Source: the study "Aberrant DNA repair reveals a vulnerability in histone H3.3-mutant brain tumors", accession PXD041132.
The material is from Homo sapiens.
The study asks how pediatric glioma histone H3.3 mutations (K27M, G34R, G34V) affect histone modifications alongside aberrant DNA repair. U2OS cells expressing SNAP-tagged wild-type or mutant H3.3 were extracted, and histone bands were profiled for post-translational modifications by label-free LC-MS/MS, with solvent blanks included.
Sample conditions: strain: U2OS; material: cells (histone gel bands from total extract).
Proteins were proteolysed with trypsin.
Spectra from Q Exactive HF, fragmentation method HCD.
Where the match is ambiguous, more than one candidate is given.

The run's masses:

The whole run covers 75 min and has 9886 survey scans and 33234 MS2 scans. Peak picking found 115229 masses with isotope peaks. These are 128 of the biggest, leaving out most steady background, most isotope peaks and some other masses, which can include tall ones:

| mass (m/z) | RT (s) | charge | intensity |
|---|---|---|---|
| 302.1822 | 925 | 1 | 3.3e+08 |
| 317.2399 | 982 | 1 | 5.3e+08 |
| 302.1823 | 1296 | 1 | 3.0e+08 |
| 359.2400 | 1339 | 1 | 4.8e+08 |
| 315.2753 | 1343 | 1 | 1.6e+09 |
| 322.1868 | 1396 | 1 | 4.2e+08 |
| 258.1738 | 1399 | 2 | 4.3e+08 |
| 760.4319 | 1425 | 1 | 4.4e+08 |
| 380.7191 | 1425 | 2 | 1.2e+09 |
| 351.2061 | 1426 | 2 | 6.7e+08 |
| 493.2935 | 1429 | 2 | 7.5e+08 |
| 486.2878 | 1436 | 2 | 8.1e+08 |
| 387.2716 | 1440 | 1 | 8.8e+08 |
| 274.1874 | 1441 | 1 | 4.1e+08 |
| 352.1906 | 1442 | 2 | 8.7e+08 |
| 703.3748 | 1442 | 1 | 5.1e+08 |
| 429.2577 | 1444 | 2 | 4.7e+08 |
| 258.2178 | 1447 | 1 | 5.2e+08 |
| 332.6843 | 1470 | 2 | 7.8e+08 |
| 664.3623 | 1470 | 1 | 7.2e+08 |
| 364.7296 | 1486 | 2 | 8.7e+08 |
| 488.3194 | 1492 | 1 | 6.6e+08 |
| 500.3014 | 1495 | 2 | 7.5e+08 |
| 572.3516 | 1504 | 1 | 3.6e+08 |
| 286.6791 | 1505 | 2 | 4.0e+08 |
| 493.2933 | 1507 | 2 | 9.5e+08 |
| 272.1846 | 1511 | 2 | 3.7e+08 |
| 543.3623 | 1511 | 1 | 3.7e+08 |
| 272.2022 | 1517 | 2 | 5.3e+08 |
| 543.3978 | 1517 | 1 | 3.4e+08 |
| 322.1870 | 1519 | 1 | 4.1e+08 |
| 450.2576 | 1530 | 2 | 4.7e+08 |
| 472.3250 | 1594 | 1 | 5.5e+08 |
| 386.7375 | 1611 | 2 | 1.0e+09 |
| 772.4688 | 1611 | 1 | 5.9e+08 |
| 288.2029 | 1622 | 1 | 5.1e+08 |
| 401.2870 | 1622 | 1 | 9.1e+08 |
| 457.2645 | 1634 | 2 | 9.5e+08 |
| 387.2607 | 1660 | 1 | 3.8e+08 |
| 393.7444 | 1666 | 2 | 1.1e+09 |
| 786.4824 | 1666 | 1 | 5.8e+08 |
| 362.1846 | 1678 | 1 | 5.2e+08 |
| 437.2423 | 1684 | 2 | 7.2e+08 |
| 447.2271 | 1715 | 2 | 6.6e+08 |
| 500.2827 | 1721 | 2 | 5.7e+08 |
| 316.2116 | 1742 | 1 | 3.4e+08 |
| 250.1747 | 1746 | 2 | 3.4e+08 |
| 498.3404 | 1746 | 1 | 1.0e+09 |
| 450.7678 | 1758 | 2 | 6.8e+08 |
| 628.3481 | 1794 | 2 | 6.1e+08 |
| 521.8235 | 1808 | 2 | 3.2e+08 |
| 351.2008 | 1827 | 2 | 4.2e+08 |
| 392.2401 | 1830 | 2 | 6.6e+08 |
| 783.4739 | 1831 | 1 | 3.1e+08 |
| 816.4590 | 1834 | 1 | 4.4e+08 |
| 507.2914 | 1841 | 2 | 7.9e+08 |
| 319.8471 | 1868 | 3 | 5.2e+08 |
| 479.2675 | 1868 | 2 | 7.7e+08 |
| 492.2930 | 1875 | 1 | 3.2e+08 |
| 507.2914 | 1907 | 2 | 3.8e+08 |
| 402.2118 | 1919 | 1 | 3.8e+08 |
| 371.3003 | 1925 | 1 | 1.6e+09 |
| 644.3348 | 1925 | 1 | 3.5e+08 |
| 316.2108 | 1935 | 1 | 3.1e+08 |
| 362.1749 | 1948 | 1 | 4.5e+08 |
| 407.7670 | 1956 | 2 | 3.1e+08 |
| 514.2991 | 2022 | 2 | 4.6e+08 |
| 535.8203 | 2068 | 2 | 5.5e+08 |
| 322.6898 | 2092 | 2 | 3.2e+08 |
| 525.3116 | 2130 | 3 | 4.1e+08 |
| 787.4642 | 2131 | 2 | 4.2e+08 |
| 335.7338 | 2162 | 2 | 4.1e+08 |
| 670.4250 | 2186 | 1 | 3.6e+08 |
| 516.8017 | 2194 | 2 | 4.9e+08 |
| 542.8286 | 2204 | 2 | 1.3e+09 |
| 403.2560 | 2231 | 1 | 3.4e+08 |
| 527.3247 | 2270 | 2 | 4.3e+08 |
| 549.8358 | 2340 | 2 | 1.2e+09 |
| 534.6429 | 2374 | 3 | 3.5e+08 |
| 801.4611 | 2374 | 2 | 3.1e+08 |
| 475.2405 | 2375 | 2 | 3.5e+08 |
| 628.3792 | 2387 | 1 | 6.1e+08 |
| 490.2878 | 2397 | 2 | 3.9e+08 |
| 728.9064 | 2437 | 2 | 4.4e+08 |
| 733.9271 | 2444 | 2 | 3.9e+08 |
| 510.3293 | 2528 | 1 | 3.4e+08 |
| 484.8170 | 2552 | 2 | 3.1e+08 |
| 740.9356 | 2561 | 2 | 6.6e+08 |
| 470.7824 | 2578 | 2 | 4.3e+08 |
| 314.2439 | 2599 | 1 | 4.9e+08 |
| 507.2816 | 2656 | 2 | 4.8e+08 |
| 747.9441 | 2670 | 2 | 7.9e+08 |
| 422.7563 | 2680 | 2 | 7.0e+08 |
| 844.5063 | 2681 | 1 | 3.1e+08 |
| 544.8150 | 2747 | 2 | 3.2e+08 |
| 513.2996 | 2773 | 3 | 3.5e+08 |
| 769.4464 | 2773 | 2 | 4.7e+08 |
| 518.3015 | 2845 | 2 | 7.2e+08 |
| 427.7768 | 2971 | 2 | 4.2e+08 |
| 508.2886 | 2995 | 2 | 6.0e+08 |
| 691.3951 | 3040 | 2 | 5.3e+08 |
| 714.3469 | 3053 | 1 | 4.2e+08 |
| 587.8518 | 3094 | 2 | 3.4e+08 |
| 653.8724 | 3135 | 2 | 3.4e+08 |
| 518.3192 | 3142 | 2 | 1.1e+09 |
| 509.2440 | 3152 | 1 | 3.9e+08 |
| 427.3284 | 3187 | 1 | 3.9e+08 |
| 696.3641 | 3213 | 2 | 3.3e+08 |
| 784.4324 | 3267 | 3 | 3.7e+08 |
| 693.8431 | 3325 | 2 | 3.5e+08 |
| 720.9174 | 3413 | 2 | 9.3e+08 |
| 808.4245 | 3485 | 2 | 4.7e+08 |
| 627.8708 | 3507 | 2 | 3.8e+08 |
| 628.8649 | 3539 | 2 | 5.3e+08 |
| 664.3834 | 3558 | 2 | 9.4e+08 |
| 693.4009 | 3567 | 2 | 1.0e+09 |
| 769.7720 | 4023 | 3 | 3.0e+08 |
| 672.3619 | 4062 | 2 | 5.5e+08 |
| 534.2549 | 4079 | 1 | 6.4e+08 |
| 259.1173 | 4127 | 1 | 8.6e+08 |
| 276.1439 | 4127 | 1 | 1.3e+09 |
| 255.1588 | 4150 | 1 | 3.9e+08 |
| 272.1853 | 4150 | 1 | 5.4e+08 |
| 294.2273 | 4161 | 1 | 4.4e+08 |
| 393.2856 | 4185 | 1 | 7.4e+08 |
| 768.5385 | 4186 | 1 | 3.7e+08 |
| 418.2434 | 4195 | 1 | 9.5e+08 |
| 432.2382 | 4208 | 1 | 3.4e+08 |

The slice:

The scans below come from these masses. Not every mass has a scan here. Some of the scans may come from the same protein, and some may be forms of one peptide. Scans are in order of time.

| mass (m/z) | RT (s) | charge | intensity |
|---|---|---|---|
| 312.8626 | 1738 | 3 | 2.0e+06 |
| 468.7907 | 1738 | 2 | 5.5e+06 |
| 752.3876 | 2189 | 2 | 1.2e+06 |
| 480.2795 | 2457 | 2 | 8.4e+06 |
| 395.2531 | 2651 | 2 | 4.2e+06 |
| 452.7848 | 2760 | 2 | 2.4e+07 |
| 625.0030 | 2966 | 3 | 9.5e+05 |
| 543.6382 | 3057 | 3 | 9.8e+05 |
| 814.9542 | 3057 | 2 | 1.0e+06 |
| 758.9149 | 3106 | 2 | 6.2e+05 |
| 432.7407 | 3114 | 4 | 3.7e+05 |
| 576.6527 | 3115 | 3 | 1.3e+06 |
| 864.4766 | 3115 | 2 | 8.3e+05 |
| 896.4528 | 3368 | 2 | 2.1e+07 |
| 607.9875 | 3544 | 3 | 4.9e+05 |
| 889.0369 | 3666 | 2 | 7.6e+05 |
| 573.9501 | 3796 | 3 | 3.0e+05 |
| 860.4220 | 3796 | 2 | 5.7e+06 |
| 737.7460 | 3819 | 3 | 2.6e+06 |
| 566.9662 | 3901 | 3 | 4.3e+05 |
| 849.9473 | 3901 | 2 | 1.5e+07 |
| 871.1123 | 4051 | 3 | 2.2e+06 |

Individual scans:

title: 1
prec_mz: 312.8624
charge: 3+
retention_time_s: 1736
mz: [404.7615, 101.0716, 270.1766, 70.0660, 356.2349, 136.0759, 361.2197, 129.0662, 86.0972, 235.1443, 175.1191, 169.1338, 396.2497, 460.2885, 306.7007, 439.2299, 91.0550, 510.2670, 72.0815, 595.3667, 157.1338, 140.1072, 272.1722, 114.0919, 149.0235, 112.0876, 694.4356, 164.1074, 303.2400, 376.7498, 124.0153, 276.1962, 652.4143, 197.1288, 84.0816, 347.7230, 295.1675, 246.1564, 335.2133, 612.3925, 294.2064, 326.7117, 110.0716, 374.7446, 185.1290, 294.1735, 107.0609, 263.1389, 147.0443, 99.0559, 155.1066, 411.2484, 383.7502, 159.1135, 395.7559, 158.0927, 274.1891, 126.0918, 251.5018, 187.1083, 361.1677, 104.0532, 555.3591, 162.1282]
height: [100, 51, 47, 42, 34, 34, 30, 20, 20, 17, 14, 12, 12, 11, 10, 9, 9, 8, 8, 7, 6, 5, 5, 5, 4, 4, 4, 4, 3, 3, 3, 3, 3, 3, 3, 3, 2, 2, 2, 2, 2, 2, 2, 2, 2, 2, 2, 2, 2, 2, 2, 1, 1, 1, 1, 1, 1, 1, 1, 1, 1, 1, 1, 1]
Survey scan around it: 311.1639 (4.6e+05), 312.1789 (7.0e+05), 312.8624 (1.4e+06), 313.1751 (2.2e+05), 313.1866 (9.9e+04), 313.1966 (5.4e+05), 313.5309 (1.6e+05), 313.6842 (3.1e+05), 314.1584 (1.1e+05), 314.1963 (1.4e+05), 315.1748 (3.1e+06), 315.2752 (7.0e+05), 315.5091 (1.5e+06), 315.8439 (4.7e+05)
Call: GAPVK(+56.03)RPR (prob. 90%)
Protein: Active regulator of SIRT1 (RPS19BP1, Q86WX3)
Marked peaks: y(1) 175.1191; y(2) 272.1722; y(4) 612.3925; y(4)++ 306.7007; y(5)++ 356.2349; y(6)++ 404.7615; y(6)+++ 270.1766; b(2) 129.0662; y(1)-NH3 158.0927; y(3)-NH3 411.2484; y(4)-NH3 595.3667; y(5)-NH3 694.4356; y(5)-NH3++ 347.7230; y(6)-NH3++ 396.2497; a(2) 101.0716; internal-PV-CO 169.1338; internal-PV 197.1288; P immonium 70.0660; V immonium 72.0815; R-NH3 immonium 112.0876

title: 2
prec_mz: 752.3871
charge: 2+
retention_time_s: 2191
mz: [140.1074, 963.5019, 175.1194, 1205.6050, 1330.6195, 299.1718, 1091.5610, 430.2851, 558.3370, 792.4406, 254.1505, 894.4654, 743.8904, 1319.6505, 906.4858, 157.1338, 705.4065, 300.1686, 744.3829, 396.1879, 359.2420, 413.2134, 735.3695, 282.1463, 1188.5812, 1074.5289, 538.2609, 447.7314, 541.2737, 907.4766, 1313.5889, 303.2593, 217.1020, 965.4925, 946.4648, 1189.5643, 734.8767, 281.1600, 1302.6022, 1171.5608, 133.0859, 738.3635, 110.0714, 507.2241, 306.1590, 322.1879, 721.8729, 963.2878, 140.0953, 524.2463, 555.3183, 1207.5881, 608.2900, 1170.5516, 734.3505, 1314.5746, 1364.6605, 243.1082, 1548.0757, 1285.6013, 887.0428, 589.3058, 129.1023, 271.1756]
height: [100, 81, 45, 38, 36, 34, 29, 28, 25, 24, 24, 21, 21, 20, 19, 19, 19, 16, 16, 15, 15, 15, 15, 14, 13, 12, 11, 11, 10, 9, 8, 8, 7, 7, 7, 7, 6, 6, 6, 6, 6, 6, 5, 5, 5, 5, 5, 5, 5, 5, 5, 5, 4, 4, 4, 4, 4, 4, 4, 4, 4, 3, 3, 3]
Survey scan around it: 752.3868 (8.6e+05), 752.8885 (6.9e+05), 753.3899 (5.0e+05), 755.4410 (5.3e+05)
Call: K(+56.03)NNQGNSFQAK(+56.03)R (prob. 75%); else (+56.03)-KNNQGNSFQAK(+56.03)R (prob. 15%)
Positional isomers that this scan does not fully resolve.
Protein: PHD finger protein 20-like protein 1 (PHF20L1, A8MW92)
Marked peaks for the first candidate: y(1) 175.1194; y(2) 359.2420; y(4) 558.3370; y(5) 705.4065; y(6) 792.4406; y(7) 906.4858; y(8) 963.5019; y(9) 1091.5610; y(10) 1205.6050; y(11) 1319.6505; b(2) 299.1718; b(3) 413.2134; b(4) 541.2737; y(9)-NH3 1074.5289; y(10)-NH3 1188.5812; b(2)-H2O 281.1600; b(2)-NH3 282.1463; b(3)-NH3 396.1879; b(4)-NH3 524.2463; a(1) 157.1338; a(2) 271.1756; internal-NQ 243.1082

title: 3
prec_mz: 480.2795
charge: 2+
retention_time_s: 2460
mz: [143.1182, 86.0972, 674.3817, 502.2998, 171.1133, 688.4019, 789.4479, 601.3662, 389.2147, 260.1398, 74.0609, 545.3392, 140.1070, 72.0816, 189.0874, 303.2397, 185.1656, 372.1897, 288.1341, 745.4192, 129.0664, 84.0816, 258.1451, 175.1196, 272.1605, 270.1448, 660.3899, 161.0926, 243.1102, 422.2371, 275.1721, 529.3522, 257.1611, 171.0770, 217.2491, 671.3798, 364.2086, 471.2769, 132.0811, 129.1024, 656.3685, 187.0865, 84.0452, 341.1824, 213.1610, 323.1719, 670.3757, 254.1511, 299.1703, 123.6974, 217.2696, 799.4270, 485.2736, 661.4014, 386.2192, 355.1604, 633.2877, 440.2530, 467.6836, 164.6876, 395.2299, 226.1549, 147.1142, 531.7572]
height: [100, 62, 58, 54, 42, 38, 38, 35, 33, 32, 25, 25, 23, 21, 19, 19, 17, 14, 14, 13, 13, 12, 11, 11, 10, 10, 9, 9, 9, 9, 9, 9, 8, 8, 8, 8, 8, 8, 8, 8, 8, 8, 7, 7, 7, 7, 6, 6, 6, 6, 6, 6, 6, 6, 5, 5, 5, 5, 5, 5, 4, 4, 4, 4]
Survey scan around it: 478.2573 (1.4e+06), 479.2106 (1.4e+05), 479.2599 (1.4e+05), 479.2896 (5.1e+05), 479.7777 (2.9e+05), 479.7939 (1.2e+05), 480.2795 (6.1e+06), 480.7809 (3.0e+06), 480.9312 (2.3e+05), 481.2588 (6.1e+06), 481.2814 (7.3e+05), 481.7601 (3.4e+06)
Call: GLTSVINQK (prob. 99%)
Protein: L-lactate dehydrogenase B chain (LDHB, P07195)
Marked peaks: y(1) 147.1142; y(2) 275.1721; y(3) 389.2147; y(4) 502.2998; y(5) 601.3662; y(6) 688.4019; y(7) 789.4479; y(7)++ 395.2299; b(2) 171.1133; b(3) 272.1605; y(1)-H2O 129.1024; y(2)-H2O 257.1611; y(2)-NH3 258.1451; y(3)-NH3 372.1897; y(4)-NH3 485.2736; y(6)-NH3 671.3798; y(7)-H2O++ 386.2192; b(3)-H2O 254.1511; b(4)-H2O 341.1824; b(5)-H2O 440.2530; a(2) 143.1182; precursor-H2O++ 471.2769; internal-TS-CO 161.0926; internal-TS-H2O 171.0770; internal-VI-CO 185.1656; internal-TS 189.0874; internal-VI 213.1610; internal-NQ 243.1102; V immonium 72.0816; T immonium 74.0609; Q-NH3 immonium 84.0452; K-NH3 immonium 84.0816; L/I immonium 86.0972

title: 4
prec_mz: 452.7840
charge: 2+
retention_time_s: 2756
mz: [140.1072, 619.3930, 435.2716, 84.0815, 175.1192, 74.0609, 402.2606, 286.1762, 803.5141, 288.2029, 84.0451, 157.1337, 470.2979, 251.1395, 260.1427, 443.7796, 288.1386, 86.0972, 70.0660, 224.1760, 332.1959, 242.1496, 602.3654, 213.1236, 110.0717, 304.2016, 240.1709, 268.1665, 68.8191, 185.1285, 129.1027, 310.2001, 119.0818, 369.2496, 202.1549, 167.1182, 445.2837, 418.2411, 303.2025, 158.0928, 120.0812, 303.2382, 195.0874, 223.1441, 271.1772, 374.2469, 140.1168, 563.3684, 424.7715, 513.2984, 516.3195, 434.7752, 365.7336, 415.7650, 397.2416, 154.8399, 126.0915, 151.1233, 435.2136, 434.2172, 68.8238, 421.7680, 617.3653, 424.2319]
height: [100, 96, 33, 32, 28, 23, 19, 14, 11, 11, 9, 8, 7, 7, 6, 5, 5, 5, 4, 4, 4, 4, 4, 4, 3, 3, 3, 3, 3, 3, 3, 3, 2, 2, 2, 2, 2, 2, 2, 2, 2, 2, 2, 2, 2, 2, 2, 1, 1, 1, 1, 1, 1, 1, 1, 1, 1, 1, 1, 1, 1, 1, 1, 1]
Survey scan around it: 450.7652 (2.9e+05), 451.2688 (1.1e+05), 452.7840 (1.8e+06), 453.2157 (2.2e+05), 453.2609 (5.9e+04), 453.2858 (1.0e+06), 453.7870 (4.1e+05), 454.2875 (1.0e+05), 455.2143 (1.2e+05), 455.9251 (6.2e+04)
Call: TAIK(+56.03)LFR (prob. 65%); else TAIK(+56.03)FLR (prob. 20%)
The order of two neighbouring residues is in doubt.
Protein: UDP-N-acetylglucosamine transferase subunit ALG13 (ALG13, Q9NP73), if the peptide is right
Marked peaks for the first candidate: y(1) 175.1192; y(3) 435.2716; y(4) 619.3930; y(4)++ 310.2001; y(6) 803.5141; y(6)++ 402.2606; b(3) 286.1762; b(4) 470.2979; y(1)-NH3 158.0928; y(3)-NH3 418.2411; y(4)-NH3 602.3654; b(3)-H2O 268.1665; a(1) 74.0609; precursor-H2O++ 443.7796; internal-AI-CO 157.1337; internal-AI 185.1285; internal-AIK(+56.03) 369.2496; internal-K(+56.03)LF 445.2837; L/I immonium 86.0972; F immonium 120.0812

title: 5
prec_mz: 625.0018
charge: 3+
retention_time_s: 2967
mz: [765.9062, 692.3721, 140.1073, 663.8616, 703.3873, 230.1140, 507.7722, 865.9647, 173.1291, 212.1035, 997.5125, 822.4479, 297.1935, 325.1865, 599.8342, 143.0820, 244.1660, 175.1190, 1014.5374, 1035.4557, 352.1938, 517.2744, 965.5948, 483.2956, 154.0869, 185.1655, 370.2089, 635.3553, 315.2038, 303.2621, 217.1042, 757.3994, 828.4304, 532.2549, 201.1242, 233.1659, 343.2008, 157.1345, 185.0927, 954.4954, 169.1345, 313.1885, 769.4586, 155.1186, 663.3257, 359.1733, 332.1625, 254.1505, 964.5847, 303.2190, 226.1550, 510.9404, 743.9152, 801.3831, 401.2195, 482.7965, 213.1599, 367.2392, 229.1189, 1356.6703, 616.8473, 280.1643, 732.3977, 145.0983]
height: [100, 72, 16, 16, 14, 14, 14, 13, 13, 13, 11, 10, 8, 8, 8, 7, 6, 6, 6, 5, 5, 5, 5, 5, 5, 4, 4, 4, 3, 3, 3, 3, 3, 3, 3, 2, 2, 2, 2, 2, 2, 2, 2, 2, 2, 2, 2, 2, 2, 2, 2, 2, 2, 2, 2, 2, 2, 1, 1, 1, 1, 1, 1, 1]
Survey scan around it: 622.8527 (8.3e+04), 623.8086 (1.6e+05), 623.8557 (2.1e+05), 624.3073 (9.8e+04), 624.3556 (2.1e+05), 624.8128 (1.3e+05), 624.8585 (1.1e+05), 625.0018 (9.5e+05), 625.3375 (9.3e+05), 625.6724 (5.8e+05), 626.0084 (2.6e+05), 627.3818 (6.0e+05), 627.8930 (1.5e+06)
Call: AASIFGGAK(+56.03)PVDTAARER (prob. 90%)
Protein: Eukaryotic translation initiation factor 4B (EIF4B, P23588)
Marked peaks: y(1) 175.1190; y(6) 703.3873; y(6)++ 352.1938; y(9) 1014.5374; y(9)++ 507.7722; y(10)++ 599.8342; y(11)++ 635.3553; y(12)++ 663.8616; y(13)++ 692.3721; y(14)++ 765.9062; y(15)++ 822.4479; y(16)++ 865.9647; b(2) 143.0820; b(3) 230.1140; b(4) 343.2008; y(7)-NH3 801.3831; y(9)-NH3 997.5125; y(14)-NH3++ 757.3994; b(3)-H2O 212.1035; b(4)-H2O 325.1865; a(4) 315.2038; internal-SI-CO 173.1291; internal-SI 201.1242; internal-GAK(+56.03) 313.1885; internal-GGAK(+56.03) 370.2089

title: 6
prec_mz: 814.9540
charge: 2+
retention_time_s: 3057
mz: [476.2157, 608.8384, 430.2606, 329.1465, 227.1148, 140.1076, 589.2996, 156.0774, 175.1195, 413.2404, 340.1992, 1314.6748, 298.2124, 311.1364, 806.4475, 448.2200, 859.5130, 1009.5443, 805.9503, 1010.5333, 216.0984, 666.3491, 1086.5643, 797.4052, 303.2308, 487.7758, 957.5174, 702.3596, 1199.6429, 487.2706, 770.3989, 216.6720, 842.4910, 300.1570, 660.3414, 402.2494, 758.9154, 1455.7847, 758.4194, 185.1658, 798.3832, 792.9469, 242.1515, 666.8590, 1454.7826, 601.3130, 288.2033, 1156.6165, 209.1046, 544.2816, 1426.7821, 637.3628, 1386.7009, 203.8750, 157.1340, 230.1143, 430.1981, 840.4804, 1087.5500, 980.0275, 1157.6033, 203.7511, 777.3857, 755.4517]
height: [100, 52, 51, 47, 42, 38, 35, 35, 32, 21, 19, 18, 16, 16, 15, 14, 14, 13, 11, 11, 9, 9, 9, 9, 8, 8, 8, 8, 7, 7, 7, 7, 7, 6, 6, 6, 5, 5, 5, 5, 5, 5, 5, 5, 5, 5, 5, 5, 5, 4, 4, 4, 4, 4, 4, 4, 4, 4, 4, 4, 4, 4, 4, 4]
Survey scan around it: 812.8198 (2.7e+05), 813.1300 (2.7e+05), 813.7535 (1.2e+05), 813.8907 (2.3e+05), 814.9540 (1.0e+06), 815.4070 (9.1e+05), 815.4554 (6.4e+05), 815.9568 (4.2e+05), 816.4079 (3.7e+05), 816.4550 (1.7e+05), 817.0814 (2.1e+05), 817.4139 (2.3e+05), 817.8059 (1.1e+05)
Call: LK(+56.03)DLEDSTLRNIR (prob. 90%)
Protein: Isoform 4 of Inhibitor of nuclear factor kappa-B kinase-interacting protein (IKBIP, Q70UQ0-4)
Marked peaks: y(1) 175.1195; y(2) 288.2033; y(3) 402.2494; y(7) 859.5130; y(7)++ 430.2606; y(8)++ 487.7758; y(10)++ 608.8384; y(11)++ 666.3491; y(12)++ 758.4194; b(2) 298.2124; b(3) 413.2404; b(6) 770.3989; b(12) 1454.7826; y(6)-NH3 755.4517; y(7)-NH3 842.4910; y(8)-NH3 957.5174; y(9)-NH3 1086.5643; y(10)-NH3 1199.6429; y(11)-NH3 1314.6748; b(5)-H2O 637.3628; precursor-H2O++ 805.9503; precursor-NH3++ 806.4475; y(12)++ M+1 758.9154; b(12) M+1 1455.7847

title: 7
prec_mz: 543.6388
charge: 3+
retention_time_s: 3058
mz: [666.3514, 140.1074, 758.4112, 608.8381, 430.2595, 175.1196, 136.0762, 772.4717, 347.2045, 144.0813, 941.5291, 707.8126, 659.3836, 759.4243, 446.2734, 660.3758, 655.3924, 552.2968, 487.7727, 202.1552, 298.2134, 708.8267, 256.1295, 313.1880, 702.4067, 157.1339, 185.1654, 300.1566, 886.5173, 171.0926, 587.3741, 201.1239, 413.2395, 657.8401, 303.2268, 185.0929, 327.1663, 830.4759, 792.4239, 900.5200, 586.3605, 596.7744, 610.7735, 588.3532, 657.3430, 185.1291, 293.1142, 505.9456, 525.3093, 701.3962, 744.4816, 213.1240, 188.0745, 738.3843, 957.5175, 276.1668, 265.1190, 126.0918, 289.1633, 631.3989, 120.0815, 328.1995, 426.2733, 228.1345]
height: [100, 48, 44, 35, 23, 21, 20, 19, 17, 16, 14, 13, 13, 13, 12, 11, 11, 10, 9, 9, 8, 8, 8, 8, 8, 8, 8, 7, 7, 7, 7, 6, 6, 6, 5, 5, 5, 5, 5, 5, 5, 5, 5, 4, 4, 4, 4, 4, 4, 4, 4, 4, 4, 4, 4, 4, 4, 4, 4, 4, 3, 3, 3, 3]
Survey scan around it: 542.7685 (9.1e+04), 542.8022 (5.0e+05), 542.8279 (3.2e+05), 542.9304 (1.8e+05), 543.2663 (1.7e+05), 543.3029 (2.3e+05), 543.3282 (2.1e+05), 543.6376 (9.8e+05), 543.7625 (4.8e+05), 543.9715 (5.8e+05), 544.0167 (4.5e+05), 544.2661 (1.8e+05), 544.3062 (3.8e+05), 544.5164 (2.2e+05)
The same neutral mass as scan 6, at another charge and at about the same time. The peaks in common include that scan's b(2), b(3), y(1), y(7)++, y(8)++, y(10)++, y(11)++ and y(12)++.
Call: LK(+56.03)DLEDSTLRNIR (prob. 90%)
Protein: Isoform 4 of Inhibitor of nuclear factor kappa-B kinase-interacting protein (IKBIP, Q70UQ0-4)
Marked peaks: y(1) 175.1196; y(7)++ 430.2595; y(8)++ 487.7727; y(9)++ 552.2968; y(10)++ 608.8381; y(11)++ 666.3514; y(12)++ 758.4112; y(12)+++ 505.9456; b(2) 298.2134; b(3) 413.2395; y(8)-NH3 957.5175; y(11)-H2O++ 657.3430; y(11)-NH3++ 657.8401; internal-NI 228.1345; internal-K(+56.03)D 300.1566

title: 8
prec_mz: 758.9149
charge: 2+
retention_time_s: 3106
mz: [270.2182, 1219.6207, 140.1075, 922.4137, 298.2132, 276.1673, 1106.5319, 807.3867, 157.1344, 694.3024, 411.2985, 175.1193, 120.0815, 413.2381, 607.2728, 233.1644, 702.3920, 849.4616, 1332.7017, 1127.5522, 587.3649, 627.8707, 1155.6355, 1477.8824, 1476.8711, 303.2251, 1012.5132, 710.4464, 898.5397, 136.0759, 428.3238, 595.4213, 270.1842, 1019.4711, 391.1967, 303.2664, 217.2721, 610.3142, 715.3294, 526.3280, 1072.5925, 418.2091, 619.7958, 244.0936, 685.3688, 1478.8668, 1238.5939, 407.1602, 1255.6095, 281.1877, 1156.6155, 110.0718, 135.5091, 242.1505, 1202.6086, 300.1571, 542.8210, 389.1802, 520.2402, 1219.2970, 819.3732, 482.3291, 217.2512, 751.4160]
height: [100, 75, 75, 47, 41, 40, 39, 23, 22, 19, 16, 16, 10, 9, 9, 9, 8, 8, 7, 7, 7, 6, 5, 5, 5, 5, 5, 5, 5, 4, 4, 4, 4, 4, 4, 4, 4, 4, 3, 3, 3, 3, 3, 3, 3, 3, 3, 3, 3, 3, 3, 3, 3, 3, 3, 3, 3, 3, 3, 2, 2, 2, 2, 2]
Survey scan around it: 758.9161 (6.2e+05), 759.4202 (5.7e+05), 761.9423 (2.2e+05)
Call: K(+56.03)ILK(+56.03)DLSSEDTR (prob. 90%)
Protein: Cyclic AMP-dependent transcription factor ATF-1 (ATF1, P18846)
Marked peaks: y(1) 175.1193; y(2) 276.1673; y(3) 391.1967; y(4) 520.2402; y(5) 607.2728; y(6) 694.3024; y(7) 807.3867; y(8) 922.4137; y(9) 1106.5319; y(10) 1219.6207; y(10)++ 610.3142; y(11) 1332.7017; b(2) 298.2132; b(3) 411.2985; b(4) 595.4213; b(5) 710.4464; b(2)-NH3 281.1877; a(1) 157.1344; a(2) 270.2182; internal-K(+56.03)D 300.1571; internal-LK(+56.03)D 413.2381; internal-ILK(+56.03)D 526.3280

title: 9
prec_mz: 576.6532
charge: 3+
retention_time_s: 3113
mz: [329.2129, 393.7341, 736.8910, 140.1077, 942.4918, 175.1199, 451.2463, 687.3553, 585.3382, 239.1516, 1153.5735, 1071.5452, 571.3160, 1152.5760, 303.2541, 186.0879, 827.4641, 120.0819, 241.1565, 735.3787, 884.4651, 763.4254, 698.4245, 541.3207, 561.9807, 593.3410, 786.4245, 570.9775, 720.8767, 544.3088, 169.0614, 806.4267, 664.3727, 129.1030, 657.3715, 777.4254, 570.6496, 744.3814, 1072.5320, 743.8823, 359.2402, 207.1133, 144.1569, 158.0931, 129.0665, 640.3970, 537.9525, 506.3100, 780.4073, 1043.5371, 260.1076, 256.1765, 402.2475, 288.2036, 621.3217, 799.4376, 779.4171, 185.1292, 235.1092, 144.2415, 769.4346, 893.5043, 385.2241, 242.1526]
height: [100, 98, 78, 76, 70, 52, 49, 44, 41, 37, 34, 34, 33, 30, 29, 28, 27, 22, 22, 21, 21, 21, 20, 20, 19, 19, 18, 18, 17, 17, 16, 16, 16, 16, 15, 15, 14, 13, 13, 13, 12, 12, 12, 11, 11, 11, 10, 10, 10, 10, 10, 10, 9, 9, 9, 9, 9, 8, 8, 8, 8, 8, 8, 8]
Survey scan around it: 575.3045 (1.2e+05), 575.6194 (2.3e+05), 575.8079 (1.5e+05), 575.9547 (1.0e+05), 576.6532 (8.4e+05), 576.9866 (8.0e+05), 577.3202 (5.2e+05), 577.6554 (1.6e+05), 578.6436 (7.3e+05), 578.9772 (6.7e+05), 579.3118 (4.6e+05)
Call: VRVTELEDEVRNLR (prob. 99%)
Protein: WD repeat-containing protein 18 (WDR18, Q9BV38)
Marked peaks: y(1) 175.1199; y(2) 288.2036; y(3) 402.2475; y(5)++ 329.2129; y(6)++ 393.7341; y(7)++ 451.2463; y(11)++ 687.3553; y(12)++ 736.8910; b(2) 256.1765; b(5) 585.3382; b(6) 698.4245; b(7) 827.4641; b(8) 942.4918; b(9) 1071.5452; b(12)++ 720.8767; b(13)++ 777.4254; y(1)-NH3 158.0931; y(3)-NH3 385.2241; y(4)-NH3 541.3207; y(5)-NH3 640.3970; y(6)-NH3 769.4346; y(7)-NH3 884.4651; y(13)-NH3++ 806.4267; b(2)-NH3 239.1516; b(10)-NH3 1153.5735; a(9) 1043.5371; precursor-H2O+++ 570.6496; precursor-NH3+++ 570.9775; precursor-NH3+++ M+1 571.3160
Probable co-eluting peptide: GQMQKPFEDASFALR (3+), giving b(2) 186.0879; y(3) 359.2402; y(4) 506.3100; y(5) 593.3410; y(10) 1152.5760

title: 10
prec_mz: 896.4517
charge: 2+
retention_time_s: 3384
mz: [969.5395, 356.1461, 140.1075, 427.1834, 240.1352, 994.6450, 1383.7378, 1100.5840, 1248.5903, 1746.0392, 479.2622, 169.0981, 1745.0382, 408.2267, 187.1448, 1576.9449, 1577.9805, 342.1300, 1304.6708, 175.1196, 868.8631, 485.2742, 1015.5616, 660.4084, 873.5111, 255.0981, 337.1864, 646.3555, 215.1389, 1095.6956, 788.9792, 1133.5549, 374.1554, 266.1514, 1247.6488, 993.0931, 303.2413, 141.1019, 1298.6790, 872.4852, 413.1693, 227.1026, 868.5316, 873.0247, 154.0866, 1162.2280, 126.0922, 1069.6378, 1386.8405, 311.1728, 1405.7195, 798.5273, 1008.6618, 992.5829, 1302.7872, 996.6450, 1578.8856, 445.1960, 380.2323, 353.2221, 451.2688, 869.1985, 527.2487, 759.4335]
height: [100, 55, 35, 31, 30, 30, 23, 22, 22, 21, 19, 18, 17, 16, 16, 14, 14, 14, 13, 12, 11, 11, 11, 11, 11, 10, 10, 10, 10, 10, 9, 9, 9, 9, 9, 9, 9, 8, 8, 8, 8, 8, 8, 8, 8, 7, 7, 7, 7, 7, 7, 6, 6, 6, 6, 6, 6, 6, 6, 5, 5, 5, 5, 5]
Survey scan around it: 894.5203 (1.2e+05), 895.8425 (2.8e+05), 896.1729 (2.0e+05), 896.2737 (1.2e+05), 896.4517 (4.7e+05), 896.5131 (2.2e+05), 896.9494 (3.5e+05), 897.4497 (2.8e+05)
Call: TLGDTGFMPPDK(+56.03)ITRS (prob. 85%)
Protein: Serine/threonine-protein phosphatase PGAM5, mitochondrial (PGAM5, Q96HS1)
Marked peaks: y(5) 660.4084; y(7) 872.4852; y(8) 969.5395; y(8)++ 485.2742; y(9) 1100.5840; y(10) 1247.6488; y(11) 1304.6708; y(12) 1405.7195; b(2) 215.1389; b(6)-H2O 527.2487; a(2) 187.1448

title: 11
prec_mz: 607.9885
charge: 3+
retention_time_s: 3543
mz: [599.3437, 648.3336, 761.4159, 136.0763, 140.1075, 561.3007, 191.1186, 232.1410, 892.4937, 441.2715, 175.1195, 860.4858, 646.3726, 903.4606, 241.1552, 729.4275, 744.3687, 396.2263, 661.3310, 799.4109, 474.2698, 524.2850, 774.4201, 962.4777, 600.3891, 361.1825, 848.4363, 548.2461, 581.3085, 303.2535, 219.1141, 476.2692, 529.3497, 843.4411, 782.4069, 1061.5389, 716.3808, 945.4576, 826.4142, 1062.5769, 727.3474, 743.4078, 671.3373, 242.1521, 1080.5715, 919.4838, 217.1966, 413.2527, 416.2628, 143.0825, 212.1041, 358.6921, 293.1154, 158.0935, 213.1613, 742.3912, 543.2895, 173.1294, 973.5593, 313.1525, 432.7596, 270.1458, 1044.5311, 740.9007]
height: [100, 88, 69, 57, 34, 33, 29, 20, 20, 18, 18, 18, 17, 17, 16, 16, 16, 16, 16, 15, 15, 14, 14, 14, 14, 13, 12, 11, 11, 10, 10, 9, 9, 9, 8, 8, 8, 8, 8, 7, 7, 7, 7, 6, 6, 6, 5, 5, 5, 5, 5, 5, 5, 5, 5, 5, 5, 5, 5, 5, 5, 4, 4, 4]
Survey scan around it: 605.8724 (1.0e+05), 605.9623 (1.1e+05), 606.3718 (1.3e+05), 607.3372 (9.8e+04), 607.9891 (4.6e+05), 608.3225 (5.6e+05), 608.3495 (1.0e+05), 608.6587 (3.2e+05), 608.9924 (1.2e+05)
Call: AFPNK(+56.03)QGYVLSSIEGR (prob. 70%)
Protein: Mitotic checkpoint protein BUB3 (BUB3, O43684), if the peptide is right
Marked peaks: y(1) 175.1195; y(2) 232.1410; y(3) 361.1825; y(4) 474.2698; y(5) 561.3007; y(6) 648.3336; y(7) 761.4159; y(8) 860.4858; y(10) 1080.5715; b(2) 219.1141; b(6) 742.3912; b(7) 799.4109; b(8) 962.4777; b(9) 1061.5389; y(1)-NH3 158.0935; y(5)-H2O 543.2895; y(7)-H2O 743.4078; b(8)-NH3 945.4576; a(2) 191.1186; internal-PN 212.1041; internal-VL 213.1613; internal-PNK(+56.03) 396.2263; internal-PNK(+56.03)Q 524.2850; internal-PNK(+56.03)QG 581.3085; internal-PNK(+56.03)QGY 744.3687; Y immonium 136.0763

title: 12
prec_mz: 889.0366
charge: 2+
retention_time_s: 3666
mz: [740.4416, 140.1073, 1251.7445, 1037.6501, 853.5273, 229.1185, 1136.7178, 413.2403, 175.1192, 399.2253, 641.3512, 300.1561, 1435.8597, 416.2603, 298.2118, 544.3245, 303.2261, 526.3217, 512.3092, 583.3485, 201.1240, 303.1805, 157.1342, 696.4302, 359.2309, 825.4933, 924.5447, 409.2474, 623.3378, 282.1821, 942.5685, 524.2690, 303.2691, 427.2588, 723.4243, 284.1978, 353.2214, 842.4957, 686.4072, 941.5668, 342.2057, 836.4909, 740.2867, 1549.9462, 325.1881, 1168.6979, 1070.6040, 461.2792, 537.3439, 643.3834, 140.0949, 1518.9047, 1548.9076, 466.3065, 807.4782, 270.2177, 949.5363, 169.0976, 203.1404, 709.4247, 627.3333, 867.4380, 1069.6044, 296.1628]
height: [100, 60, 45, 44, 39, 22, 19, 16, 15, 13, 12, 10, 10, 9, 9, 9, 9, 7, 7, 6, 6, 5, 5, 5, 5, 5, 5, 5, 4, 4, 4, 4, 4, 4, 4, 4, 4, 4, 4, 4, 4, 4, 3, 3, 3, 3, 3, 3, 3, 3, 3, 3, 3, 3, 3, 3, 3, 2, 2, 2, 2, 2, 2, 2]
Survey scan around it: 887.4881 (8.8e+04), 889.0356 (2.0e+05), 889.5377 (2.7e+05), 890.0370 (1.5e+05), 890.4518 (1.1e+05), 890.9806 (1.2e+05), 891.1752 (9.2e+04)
Call: VEIK(+56.03)DVK(+56.03)LPVQLQR (prob. 90%)
Protein: Stomatin (STOM, P27105)
Marked peaks: y(1) 175.1192; y(2) 303.1805; y(3) 416.2603; y(4) 544.3245; y(5) 643.3834; y(6) 740.4416; y(7) 853.5273; y(7)++ 427.2588; y(8) 1037.6501; y(9) 1136.7178; y(10) 1251.7445; y(11) 1435.8597; b(2) 229.1185; b(3) 342.2057; b(4) 526.3217; b(5) 641.3512; b(7) 924.5447; y(6)-NH3 723.4243; y(7)-NH3 836.4909; y(11)-H2O++ 709.4247; b(5)-H2O 623.3378; a(2) 201.1240; internal-IK(+56.03)-CO 270.2177; internal-VK(+56.03) 284.1978; internal-IK(+56.03) 298.2118; internal-K(+56.03)D 300.1561; internal-PVQ 325.1881; internal-K(+56.03)DV 399.2253; internal-IK(+56.03)D 413.2403; internal-IK(+56.03)DV 512.3092; internal-K(+56.03)DVK(+56.03) 583.3485

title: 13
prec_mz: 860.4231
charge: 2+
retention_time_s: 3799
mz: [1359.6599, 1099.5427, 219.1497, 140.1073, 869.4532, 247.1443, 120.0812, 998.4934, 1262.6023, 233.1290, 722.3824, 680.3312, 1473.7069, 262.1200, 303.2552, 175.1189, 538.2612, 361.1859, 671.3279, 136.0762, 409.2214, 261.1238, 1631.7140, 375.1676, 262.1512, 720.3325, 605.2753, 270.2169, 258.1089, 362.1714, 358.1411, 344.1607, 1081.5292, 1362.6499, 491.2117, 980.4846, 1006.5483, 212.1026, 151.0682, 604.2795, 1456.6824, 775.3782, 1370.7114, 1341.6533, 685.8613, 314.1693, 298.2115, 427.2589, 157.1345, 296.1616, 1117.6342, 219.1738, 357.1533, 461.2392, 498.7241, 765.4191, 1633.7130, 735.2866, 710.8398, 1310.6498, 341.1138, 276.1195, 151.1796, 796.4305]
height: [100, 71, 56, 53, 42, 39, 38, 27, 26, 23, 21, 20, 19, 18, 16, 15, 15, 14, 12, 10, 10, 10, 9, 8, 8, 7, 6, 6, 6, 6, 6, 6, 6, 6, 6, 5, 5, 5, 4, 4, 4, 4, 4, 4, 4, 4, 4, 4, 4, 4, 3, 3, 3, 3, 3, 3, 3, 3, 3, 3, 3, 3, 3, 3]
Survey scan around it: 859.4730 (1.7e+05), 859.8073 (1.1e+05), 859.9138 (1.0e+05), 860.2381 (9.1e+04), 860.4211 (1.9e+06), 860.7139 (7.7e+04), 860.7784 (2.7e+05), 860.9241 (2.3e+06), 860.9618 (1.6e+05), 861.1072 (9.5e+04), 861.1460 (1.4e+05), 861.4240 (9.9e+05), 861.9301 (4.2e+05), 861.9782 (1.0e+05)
Call: VFNPYTEFK(+56.03)EFSR (prob. 90%)
Protein: EF-hand domain-containing protein D2 (EFHD2, Q96C19)
Marked peaks: y(1) 175.1189; y(2) 262.1512; y(3) 409.2214; y(4) 538.2612; y(5) 722.3824; y(6) 869.4532; y(7) 998.4934; y(8) 1099.5427; y(9) 1262.6023; y(10) 1359.6599; y(10)++ 680.3312; y(11) 1473.7069; b(2) 247.1443; b(3) 361.1859; y(7)-H2O 980.4846; y(8)-H2O 1081.5292; y(10)-H2O 1341.6533; y(10)-H2O++ 671.3279; y(11)-NH3 1456.6824; b(3)-NH3 344.1607; b(5)-NH3 604.2795; a(2) 219.1497; internal-NP 212.1026; internal-PY-CO 233.1290; internal-PY 261.1238; internal-FN 262.1200; internal-K(+56.03)E-H2O 296.1616; internal-K(+56.03)E 314.1693; internal-PYT 362.1714; internal-NPY 375.1676; internal-EFK(+56.03) 461.2392; internal-PYTE 491.2117; F immonium 120.0812; Y immonium 136.0762

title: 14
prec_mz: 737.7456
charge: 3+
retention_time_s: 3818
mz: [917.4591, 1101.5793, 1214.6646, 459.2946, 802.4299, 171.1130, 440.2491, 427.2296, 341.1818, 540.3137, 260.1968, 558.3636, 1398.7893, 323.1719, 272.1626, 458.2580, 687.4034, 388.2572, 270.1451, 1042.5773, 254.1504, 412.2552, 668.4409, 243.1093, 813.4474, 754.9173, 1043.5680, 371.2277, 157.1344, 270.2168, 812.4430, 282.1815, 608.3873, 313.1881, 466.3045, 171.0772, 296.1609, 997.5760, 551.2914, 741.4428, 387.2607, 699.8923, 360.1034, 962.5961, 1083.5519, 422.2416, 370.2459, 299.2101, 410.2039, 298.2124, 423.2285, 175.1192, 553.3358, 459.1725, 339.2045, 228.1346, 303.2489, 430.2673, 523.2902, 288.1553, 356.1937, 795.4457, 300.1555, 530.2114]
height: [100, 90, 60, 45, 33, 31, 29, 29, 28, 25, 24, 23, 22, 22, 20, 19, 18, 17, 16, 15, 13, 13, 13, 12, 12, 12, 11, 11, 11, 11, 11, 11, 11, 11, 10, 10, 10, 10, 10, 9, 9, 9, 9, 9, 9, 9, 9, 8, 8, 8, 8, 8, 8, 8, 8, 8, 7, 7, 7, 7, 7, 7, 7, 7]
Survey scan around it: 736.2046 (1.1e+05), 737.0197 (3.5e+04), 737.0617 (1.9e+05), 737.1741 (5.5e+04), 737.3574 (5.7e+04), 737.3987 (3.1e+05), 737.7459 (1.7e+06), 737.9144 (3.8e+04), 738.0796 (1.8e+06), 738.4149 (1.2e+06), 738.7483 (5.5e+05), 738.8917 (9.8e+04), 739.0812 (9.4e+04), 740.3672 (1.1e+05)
Compared with scan 3, the neutral mass is about 1251.67 Da heavier. The peaks in common include that scan's b(2) and b(3). Shifted by that mass: that scan's y(1) to 1398.7893 (y(11) here).
Call: GLTSVINQK(+56.03)LK(+56.03)DDEVAQLK (prob. 90%)
Protein: L-lactate dehydrogenase B chain (LDHB, P07195)
Marked peaks: y(2) 260.1968; y(3) 388.2572; y(4) 459.2946; y(5) 558.3636; y(6) 687.4034; y(7) 802.4299; y(8) 917.4591; y(9) 1101.5793; y(9)++ 551.2914; y(10) 1214.6646; y(11) 1398.7893; y(11)++ 699.8923; b(2) 171.1130; b(3) 272.1626; b(5) 458.2580; b(8) 813.4474; b(9) 997.5760; y(3)-H2O 370.2459; y(3)-NH3 371.2277; y(9)-H2O 1083.5519; y(12)-H2O++ 754.9173; y(13)-NH3++ 812.4430; b(3)-H2O 254.1504; b(4)-H2O 341.1818; b(5)-H2O 440.2491; b(6)-H2O 553.3358; b(8)-H2O 795.4457; a(5) 430.2673; internal-IN 228.1346; internal-NQ 243.1093; internal-TSV-H2O 270.1451; internal-K(+56.03)L-CO 270.2168; internal-TSV 288.1553; internal-K(+56.03)L 298.2124; internal-K(+56.03)D 300.1555; internal-QK(+56.03) 313.1881; internal-INQ 356.1937; internal-DDE 360.1034; internal-VAQL 412.2552; internal-NQK(+56.03) 427.2296; internal-DDEV 459.1725; internal-INQK(+56.03) 540.3137

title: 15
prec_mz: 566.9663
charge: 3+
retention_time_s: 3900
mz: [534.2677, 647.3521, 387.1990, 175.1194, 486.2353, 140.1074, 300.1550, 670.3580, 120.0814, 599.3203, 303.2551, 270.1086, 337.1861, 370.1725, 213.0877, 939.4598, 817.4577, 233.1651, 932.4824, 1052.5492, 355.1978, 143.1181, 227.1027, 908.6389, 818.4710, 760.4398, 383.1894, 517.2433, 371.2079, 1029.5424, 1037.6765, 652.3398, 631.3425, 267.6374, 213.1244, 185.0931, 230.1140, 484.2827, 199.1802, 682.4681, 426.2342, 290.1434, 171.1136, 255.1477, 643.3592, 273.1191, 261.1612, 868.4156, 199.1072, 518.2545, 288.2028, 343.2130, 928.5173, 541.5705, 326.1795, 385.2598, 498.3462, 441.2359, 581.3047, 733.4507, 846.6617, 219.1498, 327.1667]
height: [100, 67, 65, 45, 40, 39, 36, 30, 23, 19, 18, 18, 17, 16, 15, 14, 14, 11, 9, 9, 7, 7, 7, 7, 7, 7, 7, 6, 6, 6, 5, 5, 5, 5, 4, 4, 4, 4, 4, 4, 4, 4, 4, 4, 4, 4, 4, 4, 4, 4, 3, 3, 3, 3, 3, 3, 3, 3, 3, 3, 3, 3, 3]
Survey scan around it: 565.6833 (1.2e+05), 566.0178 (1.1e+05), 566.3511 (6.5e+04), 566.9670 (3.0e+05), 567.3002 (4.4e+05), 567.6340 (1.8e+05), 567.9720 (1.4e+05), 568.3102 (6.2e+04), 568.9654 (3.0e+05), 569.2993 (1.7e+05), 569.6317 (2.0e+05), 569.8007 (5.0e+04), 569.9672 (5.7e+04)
Call: DK(+56.03)WLAPDGLIFPDR (prob. 90%)
Protein: Protein arginine N-methyltransferase 1 (PRMT1, Q99873)
Marked peaks: y(1) 175.1194; y(2) 290.1434; y(3) 387.1990; y(4) 534.2677; y(4)++ 267.6374; y(5) 647.3521; y(6) 760.4398; y(7) 817.4577; y(8) 932.4824; y(9) 1029.5424; b(2) 300.1550; b(3) 486.2353; b(4) 599.3203; b(5) 670.3580; b(8) 939.4598; b(9) 1052.5492; y(2)-NH3 273.1191; y(3)-NH3 370.1725; y(4)-NH3 517.2433; b(4)-H2O 581.3047; b(5)-H2O 652.3398; b(5)-NH3++ 327.1667; internal-GL-CO 143.1181; internal-GL 171.1136; internal-PD-CO 185.0931; internal-PD 213.0877; internal-IF-CO 233.1651; internal-IF 261.1612; internal-PDG 270.1086; internal-K(+56.03)W-CO 343.2130; internal-K(+56.03)W 371.2079; F immonium 120.0814

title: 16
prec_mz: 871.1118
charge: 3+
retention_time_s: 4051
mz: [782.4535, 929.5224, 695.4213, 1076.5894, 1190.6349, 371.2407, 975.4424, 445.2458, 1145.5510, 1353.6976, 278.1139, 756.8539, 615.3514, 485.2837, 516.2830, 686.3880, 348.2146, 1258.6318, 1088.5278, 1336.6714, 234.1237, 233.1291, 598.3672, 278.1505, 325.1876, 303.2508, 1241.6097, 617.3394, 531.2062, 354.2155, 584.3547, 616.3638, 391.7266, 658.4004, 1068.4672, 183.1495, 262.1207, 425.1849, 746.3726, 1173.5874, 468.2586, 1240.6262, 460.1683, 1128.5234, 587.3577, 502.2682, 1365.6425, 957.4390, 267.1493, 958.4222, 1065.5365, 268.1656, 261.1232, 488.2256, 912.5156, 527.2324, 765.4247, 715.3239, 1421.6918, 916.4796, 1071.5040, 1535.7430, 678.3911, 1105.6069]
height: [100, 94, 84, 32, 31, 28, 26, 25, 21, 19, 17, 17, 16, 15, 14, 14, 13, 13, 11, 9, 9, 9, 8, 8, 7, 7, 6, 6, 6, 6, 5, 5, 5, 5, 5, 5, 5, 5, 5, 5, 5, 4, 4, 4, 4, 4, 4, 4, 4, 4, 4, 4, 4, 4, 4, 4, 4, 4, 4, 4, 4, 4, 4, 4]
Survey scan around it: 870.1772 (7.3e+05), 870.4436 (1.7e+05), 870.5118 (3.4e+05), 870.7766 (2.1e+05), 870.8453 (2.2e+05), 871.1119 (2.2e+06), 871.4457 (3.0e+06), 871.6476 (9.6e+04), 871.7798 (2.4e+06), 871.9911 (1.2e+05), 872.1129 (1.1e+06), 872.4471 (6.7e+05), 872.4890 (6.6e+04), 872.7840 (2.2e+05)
Call: GLPYK(+56.03)ATENDIYNFFSPLNPVR (prob. 90%)
Protein: Heterogeneous nuclear ribonucleoprotein F (HNRNPF, P52597)
Marked peaks: y(3) 371.2407; y(4) 485.2837; y(5) 598.3672; y(6) 695.4213; y(6)++ 348.2146; y(7) 782.4535; y(7)++ 391.7266; y(8) 929.5224; y(9) 1076.5894; y(10) 1190.6349; y(11) 1353.6976; b(3) 268.1656; b(5) 615.3514; b(6) 686.3880; b(8) 916.4796; b(10) 1145.5510; b(11) 1258.6318; b(12) 1421.6918; b(13) 1535.7430; y(3)-NH3 354.2155; y(4)-NH3 468.2586; y(6)-NH3 678.3911; y(7)-NH3 765.4247; y(11)-NH3 1336.6714; b(10)-NH3 1128.5234; b(11)-H2O 1240.6262; b(11)-NH3 1241.6097; a(5) 587.3577; internal-PY-CO 233.1291; internal-NF-CO 234.1237; internal-PY 261.1232; internal-NF 262.1207; internal-YN 278.1139; internal-PLN 325.1876; internal-YNF 425.1849; internal-PYK(+56.03) 445.2458; internal-TEND 460.1683; internal-PYK(+56.03)A 516.2830; internal-PYK(+56.03)ATE 746.3726

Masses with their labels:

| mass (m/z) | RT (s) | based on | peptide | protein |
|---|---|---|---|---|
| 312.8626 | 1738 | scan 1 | GAPVK(+56.03)RPR | RPS19BP1 |
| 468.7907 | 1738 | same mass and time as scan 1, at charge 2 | GAPVK(+56.03)RPR | RPS19BP1 |
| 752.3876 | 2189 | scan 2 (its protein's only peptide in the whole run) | K(+56.03)NNQGNSFQAK(+56.03)R (site uncertain) | PHF20L1 (rests on one peptide) |
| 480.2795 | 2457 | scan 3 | GLTSVINQK | LDHB |
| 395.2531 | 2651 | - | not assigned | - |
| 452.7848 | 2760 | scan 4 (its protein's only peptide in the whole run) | TAIK(+56.03)LFR (uncertain) | ALG13, if the peptide is right (rests on one peptide) |
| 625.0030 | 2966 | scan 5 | AASIFGGAK(+56.03)PVDTAARER | EIF4B |
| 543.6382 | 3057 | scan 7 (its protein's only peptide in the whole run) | LK(+56.03)DLEDSTLRNIR | IKBIP (rests on one peptide) |
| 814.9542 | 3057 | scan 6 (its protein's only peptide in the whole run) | LK(+56.03)DLEDSTLRNIR | IKBIP (rests on one peptide) |
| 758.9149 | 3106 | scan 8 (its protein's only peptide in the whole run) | K(+56.03)ILK(+56.03)DLSSEDTR | ATF1 (rests on one peptide) |
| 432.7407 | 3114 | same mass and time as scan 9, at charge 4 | VRVTELEDEVRNLR | WDR18 |
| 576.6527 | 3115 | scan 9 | VRVTELEDEVRNLR | WDR18 |
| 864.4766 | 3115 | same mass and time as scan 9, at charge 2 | VRVTELEDEVRNLR | WDR18 |
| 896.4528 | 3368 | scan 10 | TLGDTGFMPPDK(+56.03)ITRS | PGAM5 |
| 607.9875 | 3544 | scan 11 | AFPNK(+56.03)QGYVLSSIEGR (uncertain) | BUB3, if the peptide is right |
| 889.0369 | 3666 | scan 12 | VEIK(+56.03)DVK(+56.03)LPVQLQR | STOM |
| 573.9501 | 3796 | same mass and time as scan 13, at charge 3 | VFNPYTEFK(+56.03)EFSR | EFHD2 |
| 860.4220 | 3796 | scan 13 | VFNPYTEFK(+56.03)EFSR | EFHD2 |
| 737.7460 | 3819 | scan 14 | GLTSVINQK(+56.03)LK(+56.03)DDEVAQLK | LDHB |
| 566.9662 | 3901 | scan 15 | DK(+56.03)WLAPDGLIFPDR | PRMT1 |
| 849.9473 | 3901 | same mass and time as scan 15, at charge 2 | DK(+56.03)WLAPDGLIFPDR | PRMT1 |
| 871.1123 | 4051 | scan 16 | GLPYK(+56.03)ATENDIYNFFSPLNPVR | HNRNPF |

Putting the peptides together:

- Scans 3 and 14: 2 peptides of L-lactate dehydrogenase B chain (LDHB, P07195). These scans cover residues 300-318 of its 334 residues.